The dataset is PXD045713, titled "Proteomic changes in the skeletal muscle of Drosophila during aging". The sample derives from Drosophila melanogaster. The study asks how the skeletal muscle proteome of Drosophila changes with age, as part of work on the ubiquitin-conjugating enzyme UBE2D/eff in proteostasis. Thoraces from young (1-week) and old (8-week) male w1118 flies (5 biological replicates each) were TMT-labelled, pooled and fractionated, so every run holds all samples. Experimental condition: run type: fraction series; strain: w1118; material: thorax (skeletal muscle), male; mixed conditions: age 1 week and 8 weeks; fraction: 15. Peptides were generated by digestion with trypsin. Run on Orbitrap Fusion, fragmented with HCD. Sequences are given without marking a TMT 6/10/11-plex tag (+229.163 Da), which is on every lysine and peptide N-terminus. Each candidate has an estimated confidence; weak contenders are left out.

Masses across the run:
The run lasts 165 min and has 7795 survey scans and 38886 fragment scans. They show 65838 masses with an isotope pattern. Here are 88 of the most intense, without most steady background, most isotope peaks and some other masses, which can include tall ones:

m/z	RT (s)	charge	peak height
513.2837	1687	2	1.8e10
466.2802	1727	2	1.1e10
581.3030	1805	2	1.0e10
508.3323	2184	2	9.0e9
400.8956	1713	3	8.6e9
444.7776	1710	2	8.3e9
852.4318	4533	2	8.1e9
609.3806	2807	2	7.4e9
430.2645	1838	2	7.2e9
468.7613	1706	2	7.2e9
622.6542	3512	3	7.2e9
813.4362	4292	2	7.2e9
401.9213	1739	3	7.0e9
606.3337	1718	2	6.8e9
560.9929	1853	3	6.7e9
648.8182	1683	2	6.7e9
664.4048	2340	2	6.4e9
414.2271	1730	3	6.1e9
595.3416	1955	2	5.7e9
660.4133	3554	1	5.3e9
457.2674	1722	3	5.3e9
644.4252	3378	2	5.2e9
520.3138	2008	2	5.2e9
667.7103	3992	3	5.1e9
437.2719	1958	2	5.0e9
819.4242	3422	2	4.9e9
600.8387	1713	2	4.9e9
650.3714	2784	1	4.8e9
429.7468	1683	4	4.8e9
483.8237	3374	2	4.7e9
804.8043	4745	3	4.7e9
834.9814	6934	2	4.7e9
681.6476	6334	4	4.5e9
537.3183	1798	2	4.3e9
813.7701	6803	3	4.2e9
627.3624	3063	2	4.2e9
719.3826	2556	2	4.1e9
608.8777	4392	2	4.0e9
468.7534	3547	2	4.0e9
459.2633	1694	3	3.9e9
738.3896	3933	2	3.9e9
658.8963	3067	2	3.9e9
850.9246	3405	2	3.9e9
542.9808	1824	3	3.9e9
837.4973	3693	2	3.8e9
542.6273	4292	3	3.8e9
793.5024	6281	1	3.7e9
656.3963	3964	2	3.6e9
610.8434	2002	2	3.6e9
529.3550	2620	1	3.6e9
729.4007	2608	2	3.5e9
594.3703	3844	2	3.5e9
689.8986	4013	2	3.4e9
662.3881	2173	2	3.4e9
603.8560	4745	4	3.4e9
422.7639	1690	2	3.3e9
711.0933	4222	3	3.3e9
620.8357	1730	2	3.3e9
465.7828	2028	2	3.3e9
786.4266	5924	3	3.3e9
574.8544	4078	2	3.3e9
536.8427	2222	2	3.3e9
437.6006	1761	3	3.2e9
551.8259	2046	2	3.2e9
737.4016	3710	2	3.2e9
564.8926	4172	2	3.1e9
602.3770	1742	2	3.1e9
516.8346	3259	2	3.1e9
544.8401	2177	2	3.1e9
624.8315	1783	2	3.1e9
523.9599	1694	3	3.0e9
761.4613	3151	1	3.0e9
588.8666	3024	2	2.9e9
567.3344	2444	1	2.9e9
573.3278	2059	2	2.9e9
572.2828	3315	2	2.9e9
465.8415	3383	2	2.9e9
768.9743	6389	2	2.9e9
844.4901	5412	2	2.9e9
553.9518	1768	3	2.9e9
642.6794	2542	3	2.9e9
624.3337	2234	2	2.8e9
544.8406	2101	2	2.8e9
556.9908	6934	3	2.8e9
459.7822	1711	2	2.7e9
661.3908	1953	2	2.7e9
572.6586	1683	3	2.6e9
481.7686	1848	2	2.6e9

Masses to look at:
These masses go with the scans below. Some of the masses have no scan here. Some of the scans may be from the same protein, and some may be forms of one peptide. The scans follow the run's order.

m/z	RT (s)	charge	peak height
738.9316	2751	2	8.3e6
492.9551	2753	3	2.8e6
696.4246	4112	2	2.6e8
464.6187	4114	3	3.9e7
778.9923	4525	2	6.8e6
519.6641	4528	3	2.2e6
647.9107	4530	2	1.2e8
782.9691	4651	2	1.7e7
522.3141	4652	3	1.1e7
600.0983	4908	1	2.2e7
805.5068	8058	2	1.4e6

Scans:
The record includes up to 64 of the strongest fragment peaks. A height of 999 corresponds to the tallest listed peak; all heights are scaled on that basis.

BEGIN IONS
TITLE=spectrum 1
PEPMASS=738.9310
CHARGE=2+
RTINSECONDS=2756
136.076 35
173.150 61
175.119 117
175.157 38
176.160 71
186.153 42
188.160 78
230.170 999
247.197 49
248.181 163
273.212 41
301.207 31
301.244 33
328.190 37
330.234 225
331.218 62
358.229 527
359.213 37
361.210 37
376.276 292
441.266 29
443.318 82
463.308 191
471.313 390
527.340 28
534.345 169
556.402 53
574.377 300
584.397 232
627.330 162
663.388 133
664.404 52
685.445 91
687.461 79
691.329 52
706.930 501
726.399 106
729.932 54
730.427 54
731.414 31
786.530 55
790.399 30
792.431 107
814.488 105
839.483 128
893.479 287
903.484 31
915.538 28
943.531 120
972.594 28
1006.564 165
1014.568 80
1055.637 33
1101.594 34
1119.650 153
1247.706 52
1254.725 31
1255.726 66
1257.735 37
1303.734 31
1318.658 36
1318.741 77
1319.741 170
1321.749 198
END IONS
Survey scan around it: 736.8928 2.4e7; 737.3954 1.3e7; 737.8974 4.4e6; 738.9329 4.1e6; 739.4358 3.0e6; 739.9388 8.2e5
Candidate: QM(ox)ADVLPTK
Probability: 0.99
Interpreted peaks: intact tag 230.170; internal DVL 328.190; a1 330.234; b1 358.229; y1 376.276; b2-CH4SO 441.266; y3 574.377; b4-CH4SO 627.330; y4 687.461; b4 691.329; precursor-CH4SO++ 706.930; b5-CH4SO 726.399; y5 786.530; b5 790.399; b6-CH4SO 839.483; b6 903.484; y7 972.594; y8-CH4SO 1055.637

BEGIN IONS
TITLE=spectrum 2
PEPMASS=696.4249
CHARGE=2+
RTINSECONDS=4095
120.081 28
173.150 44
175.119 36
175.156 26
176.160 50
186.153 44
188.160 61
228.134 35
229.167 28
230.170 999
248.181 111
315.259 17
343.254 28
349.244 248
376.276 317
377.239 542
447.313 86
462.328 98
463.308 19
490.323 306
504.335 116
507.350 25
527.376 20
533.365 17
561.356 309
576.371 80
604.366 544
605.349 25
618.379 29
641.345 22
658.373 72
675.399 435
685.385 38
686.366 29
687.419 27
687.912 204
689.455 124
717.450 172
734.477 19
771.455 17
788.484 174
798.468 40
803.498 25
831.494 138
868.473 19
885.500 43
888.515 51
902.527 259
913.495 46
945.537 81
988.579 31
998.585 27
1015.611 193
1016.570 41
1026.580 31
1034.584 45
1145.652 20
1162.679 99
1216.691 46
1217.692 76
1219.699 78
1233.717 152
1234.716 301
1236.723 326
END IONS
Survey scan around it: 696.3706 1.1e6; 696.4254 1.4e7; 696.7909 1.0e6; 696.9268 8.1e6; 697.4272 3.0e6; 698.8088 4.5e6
Candidate: FLNINGGAK
Probability: 0.99
Interpreted peaks: imm(F) 120.081; internal LN 228.134; intact tag 230.170; a1 349.244; y1 376.276; b1 377.239; y2 447.313; a2 462.328; b2 490.323; y3 504.335; y4 561.356; a3 576.371; b3 604.366; y5-NH3 658.373; y5 675.399; precursor-H2O++ 687.419; precursor-NH3++ 687.912; a4 689.455; b4 717.450; y6-NH3 771.455; y6 788.484; a5 803.498; b5 831.494; y7-NH3 885.500; b6 888.515; y7 902.527; b7 945.537; a8 988.579; y8-NH3 998.585; y8 1015.611; b8 1016.570

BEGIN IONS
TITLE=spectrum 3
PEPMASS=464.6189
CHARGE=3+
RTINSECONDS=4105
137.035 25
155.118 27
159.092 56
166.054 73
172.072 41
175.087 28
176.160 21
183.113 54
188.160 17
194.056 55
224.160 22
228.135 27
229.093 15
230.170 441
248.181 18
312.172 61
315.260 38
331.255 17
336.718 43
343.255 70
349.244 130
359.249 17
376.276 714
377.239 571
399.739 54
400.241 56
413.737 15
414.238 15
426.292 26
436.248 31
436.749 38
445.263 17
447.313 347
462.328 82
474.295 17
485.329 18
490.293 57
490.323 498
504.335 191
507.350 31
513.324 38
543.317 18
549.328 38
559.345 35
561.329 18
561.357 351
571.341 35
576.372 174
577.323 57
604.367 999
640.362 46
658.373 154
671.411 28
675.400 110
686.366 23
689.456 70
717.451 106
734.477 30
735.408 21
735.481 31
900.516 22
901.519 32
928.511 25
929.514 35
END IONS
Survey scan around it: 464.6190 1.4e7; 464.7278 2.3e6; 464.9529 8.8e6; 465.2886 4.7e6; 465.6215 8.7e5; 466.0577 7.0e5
Same neutral mass as scan 2, at another charge and at about the same time. Shared peaks include that scan's b2, b3, b4, y1, y2, y3, y4 and y5.
Candidate: FLNINGGAK
Probability: 0.99
Interpreted peaks: internal NG 172.072; y2++ 224.160; internal LN 228.135; internal NGG 229.093; intact tag 230.170; a1 349.244; y1-NH3 359.249; y1 376.276; b1 377.239; y2 447.313; a2 462.328; b2 490.323; y3 504.335; y4 561.357; a3 576.372; b3 604.367; y5-NH3 658.373; y5 675.400; a4 689.456; b4 717.451; b7-NH3 928.511

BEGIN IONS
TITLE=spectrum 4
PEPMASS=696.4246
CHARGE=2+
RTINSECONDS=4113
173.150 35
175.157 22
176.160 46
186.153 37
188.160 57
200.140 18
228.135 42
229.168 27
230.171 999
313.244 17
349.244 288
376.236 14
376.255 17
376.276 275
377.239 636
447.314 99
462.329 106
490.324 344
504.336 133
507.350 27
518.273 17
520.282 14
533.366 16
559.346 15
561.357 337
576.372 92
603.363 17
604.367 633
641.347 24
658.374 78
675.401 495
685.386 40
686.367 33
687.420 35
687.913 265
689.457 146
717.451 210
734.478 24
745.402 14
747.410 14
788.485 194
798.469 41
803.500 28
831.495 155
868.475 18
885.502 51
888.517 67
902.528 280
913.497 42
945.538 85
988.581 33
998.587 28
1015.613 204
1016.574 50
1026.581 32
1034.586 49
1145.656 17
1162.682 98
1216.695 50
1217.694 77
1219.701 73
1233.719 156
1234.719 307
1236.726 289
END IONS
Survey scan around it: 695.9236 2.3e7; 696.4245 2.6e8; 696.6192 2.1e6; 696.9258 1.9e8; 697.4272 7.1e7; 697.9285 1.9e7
Same neutral mass as scan 3, at another charge and at about the same time. The peaks in common include that scan's b2, b3, b4, y1, y2, y3, y4 and y5.
Candidate: FLNINGGAK
Probability: 0.99
Interpreted peaks: internal LN-CO 200.140; internal LN 228.135; intact tag 230.171; a1 349.244; y1 376.276; b1 377.239; y2 447.314; a2 462.329; b2 490.324; y3 504.336; y4 561.357; a3 576.372; b3 604.367; y5-NH3 658.374; y5 675.401; precursor-H2O++ 687.420; precursor-NH3++ 687.913; a4 689.457; b4 717.451; y6 788.485; a5 803.500; b5 831.495; y7-NH3 885.502; b6 888.517; y7 902.528; b7 945.538; a8 988.581; y8-NH3 998.587; y8 1015.613; b8 1016.574

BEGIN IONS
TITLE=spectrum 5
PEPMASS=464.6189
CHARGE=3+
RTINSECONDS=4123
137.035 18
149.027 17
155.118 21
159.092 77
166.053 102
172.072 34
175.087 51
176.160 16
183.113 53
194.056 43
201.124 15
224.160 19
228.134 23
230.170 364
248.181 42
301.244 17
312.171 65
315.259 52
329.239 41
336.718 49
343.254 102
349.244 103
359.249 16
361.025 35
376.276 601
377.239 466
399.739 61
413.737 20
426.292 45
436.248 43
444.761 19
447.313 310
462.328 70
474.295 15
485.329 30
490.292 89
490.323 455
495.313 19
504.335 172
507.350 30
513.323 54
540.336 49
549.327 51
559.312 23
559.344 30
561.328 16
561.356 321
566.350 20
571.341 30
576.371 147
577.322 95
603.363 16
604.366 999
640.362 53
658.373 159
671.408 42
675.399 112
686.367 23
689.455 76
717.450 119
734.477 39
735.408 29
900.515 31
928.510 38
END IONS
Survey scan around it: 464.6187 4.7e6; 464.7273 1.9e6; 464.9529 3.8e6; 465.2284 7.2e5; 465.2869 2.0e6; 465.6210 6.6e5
Same precursor as scan 3 and at about the same time. Shared peaks include scan 3's b3, b4, y1, y2, y2++, y3, y4 and y5.
Candidate: FLNINGGAK
Probability: 0.99
Interpreted peaks: internal NG 172.072; y2++ 224.160; internal LN 228.134; intact tag 230.170; a1 349.244; y1-NH3 359.249; y1 376.276; b1 377.239; y2 447.313; a2 462.328; b2 490.323; y3 504.335; y4 561.356; a3 576.371; b3 604.366; y5-NH3 658.373; y5 675.399; a4 689.455; b4 717.450; b7-NH3 928.510

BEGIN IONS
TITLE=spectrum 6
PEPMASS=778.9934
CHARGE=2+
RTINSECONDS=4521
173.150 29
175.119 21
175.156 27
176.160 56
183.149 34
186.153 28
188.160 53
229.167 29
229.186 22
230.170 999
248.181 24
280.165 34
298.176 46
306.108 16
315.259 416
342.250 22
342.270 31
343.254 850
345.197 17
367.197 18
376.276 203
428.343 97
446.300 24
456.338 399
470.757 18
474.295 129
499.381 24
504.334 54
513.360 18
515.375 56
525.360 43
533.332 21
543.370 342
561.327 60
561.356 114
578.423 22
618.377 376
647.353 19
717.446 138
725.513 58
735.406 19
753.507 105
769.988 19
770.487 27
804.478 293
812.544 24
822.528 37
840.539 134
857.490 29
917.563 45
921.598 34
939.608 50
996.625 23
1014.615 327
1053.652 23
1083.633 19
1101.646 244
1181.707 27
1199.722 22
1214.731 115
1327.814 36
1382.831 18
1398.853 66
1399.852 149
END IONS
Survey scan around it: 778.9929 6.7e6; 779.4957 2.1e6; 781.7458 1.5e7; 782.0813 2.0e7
Candidate: LISPISVGGQK
Probability: 0.99
Interpreted peaks: intact tag 230.170; internal ISP-H2O 280.165; internal ISP 298.176; a1 315.259; b1 343.254; y1 376.276; a2 428.343; b2 456.338; y2 504.334; a3 515.375; b3-H2O 525.360; b3 543.370; y3 561.356; y4 618.377; y5 717.446; a5 725.513; b5 753.507; precursor-H2O++ 769.988; precursor-NH3++ 770.487; y6 804.478; a6 812.544; b6-H2O 822.528; b6 840.539; y7 917.563; b7-H2O 921.598; b7 939.608; b8 996.625; y8 1014.615; b9 1053.652; y9-H2O 1083.633; y9 1101.646; b10 1181.707; y10 1214.731

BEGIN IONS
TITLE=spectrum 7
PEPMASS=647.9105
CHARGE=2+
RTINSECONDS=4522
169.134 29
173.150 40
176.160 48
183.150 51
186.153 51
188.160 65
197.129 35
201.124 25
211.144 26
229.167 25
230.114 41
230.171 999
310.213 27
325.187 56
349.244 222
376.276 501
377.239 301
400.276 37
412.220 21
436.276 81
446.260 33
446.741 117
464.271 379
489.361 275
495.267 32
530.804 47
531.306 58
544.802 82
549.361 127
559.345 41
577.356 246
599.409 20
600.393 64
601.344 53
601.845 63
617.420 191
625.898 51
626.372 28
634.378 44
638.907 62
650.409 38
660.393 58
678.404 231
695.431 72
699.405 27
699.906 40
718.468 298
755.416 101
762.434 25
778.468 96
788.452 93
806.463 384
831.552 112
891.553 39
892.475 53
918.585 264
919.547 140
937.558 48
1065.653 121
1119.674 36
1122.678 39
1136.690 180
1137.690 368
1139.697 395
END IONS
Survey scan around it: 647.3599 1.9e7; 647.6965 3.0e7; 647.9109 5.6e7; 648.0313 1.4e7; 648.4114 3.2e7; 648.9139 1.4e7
Candidate: FSLTQIK
Probability: 0.99
Interpreted peaks: internal SL 201.124; internal TQ 230.114; intact tag 230.171; a1 349.244; y1 376.276; b1 377.239; a2 436.276; b2-H2O 446.260; b2 464.271; y2 489.361; a3 549.361; b3-H2O 559.345; b3 577.356; y3-H2O 599.409; y3-NH3 600.393; y3 617.420; precursor-H2O++ 638.907; a4 650.409; b4-H2O 660.393; b4 678.404; y4 718.468; a5 778.468; b5-H2O 788.452; b5 806.463; y5 831.552; a6 891.553; y6 918.585; b6 919.547

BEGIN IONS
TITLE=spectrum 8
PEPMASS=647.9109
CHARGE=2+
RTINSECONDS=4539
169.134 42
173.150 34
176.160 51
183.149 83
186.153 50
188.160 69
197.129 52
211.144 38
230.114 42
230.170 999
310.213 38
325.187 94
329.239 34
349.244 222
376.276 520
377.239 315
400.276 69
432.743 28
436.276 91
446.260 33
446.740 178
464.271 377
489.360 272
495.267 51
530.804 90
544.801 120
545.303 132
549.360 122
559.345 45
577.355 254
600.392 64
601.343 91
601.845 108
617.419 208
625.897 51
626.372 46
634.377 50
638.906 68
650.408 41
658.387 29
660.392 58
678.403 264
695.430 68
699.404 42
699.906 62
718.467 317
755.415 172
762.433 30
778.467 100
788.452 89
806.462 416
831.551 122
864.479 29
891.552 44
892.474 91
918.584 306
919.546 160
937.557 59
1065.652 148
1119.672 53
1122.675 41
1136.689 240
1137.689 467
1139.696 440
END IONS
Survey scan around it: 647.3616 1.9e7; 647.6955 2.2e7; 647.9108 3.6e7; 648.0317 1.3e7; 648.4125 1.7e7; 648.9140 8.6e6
Same precursor as scan 7 and at about the same time. Recurring here: scan 7's b5, b6, y1, y2, y3, y4, y5 and y6.
Candidate: FSLTQIK
Probability: 0.99
Interpreted peaks: internal TQ 230.114; intact tag 230.170; a1 349.244; y1 376.276; b1 377.239; a2 436.276; b2-H2O 446.260; b2 464.271; y2 489.360; a3 549.360; b3-H2O 559.345; b3 577.355; y3-NH3 600.392; y3 617.419; precursor-H2O++ 638.906; a4 650.408; b4-H2O 660.392; b4 678.403; y4 718.467; a5 778.467; b5-H2O 788.452; b5 806.462; y5 831.551; a6 891.552; y6 918.584; b6 919.546

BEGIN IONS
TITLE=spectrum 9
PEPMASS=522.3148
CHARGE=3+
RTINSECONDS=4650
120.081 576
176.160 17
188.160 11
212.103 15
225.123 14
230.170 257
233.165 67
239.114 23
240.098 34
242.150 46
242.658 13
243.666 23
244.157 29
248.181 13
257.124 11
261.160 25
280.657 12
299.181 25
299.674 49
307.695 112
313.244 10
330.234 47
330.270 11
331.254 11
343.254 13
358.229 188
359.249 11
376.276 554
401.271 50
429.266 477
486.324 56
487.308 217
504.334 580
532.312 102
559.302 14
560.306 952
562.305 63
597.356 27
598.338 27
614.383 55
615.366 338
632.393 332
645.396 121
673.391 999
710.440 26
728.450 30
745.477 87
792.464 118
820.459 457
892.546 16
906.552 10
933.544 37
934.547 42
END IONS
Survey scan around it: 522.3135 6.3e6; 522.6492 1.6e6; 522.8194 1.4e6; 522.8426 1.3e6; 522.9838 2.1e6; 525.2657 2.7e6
Candidate: QAMLFLQQK
Probability: 0.99
Interpreted peaks: imm(F) 120.081; intact tag 230.170; internal LF-CO 233.165; internal LQ 242.150; y2-NH3++ 244.157; internal QQ 257.124; internal LF 261.160; a1 330.234; b1 358.229; y1-NH3 359.249; y1 376.276; a2 401.271; b2 429.266; y2-H2O 486.324; y2-NH3 487.308; y2 504.334; a3 532.312; b3 560.306; y3-H2O 614.383; y3-NH3 615.366; y3 632.393; a4 645.396; b4 673.391; y4-NH3 728.450; y4 745.477; a5 792.464; b5 820.459; y5 892.546; b6 933.544; b6 M+1 934.547

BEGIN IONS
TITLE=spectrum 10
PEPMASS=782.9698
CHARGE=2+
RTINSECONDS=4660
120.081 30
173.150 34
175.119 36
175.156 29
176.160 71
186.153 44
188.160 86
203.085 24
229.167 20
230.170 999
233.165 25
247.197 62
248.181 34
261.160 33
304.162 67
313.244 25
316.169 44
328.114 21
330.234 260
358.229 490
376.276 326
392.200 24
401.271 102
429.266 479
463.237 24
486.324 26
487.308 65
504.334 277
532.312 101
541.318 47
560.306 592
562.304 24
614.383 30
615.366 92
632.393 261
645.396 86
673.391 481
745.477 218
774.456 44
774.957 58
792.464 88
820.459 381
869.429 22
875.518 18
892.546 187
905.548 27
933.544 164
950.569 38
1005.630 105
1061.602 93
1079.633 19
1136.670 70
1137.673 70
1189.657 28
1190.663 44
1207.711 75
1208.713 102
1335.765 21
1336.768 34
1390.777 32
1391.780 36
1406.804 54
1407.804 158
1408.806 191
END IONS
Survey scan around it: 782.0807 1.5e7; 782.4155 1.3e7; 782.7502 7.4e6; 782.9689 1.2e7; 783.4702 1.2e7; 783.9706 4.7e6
The same neutral mass as scan 9, at another charge and at about the same time. The peaks in common include scan 9's b4, b5, b6, y1, y2, y3, y4 and y5.
Candidate: QAMLFLQQK
Probability: 0.99
Interpreted peaks: imm(F) 120.081; internal AM 203.085; intact tag 230.170; internal LF-CO 233.165; internal LF 261.160; internal AML 316.169; a1 330.234; b1 358.229; y1 376.276; internal MLF 392.200; a2 401.271; b2 429.266; internal AMLF 463.237; y2-H2O 486.324; y2-NH3 487.308; y2 504.334; a3 532.312; b3 560.306; y3-H2O 614.383; y3-NH3 615.366; y3 632.393; a4 645.396; b4 673.391; y4 745.477; precursor-NH3++ 774.456; precursor-NH3++ M+1 774.957; a5 792.464; b5 820.459; y5-NH3 875.518; y5 892.546; a6 905.548; b6 933.544; y6 1005.630; b7 1061.602; y7 1136.670; y7 M+1 1137.673; b8 1189.657; y8 1207.711; y8 M+1 1208.713

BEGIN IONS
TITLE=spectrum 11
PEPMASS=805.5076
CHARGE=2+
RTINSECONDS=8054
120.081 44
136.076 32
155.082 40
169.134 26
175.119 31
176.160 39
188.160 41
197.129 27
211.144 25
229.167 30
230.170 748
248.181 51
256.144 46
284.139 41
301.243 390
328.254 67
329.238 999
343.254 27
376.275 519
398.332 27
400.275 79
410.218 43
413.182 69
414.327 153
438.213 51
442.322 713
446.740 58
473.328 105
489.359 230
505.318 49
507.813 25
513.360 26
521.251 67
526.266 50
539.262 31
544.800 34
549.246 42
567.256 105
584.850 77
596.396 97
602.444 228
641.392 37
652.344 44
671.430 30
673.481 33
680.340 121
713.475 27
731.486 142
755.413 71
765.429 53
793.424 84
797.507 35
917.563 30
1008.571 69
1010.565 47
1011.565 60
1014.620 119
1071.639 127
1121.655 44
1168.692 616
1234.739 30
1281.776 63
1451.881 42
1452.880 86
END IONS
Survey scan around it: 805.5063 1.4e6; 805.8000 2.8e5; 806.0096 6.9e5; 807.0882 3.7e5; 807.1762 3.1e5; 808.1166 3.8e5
Candidate: VIPGPWELIK
Probability: 0.99
Interpreted peaks: internal PG 155.082; internal IP 211.144; intact tag 230.170; internal PW-CO 256.144; internal PW 284.139; a1 301.243; b1 329.238; y1 376.275; internal PWE 413.182; a2 414.327; internal PGPW 438.213; b2 442.322; y2 489.359; y6++ 507.813; internal PWEL 526.266; internal PGPWE 567.256; y8++ 584.850; b4 596.396; y3 602.444; y9++ 641.392; internal PGPWEL 680.340; y4-H2O 713.475; y4 731.486; y5 917.563; b7 1008.571; y6 1014.620; y7 1071.639; b8 1121.655; y8 1168.692; b9 1234.739; y9 1281.776

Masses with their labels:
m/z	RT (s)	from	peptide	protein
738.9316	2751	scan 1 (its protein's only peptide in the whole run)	QM(ox)ADVLPTK	Sqor (rests on one peptide)
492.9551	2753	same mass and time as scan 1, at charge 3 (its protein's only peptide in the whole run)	QM(ox)ADVLPTK	Sqor (rests on one peptide)
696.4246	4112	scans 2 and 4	FLNINGGAK	Cyp28d1
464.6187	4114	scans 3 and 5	FLNINGGAK	Cyp28d1
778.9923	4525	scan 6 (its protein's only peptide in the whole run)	LISPISVGGQK	Atg5 (rests on one peptide)
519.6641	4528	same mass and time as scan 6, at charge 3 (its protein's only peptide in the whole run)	LISPISVGGQK	Atg5 (rests on one peptide)
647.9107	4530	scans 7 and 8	FSLTQIK	Cyp28d1
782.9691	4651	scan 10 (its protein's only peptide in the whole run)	QAMLFLQQK	Arlr (rests on one peptide)
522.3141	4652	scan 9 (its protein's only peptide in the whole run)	QAMLFLQQK	Arlr (rests on one peptide)
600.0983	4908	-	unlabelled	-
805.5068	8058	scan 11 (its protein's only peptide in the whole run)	VIPGPWELIK	fal (rests on one peptide)

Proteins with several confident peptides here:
- Scans 2, 3, 4, 5, 7 and 8: 2 peptides of Probable cytochrome P450 28d1 (Cyp28d1, Q9VMT5). These scans cover residues 420-428 and 451-457 of its 502 residues.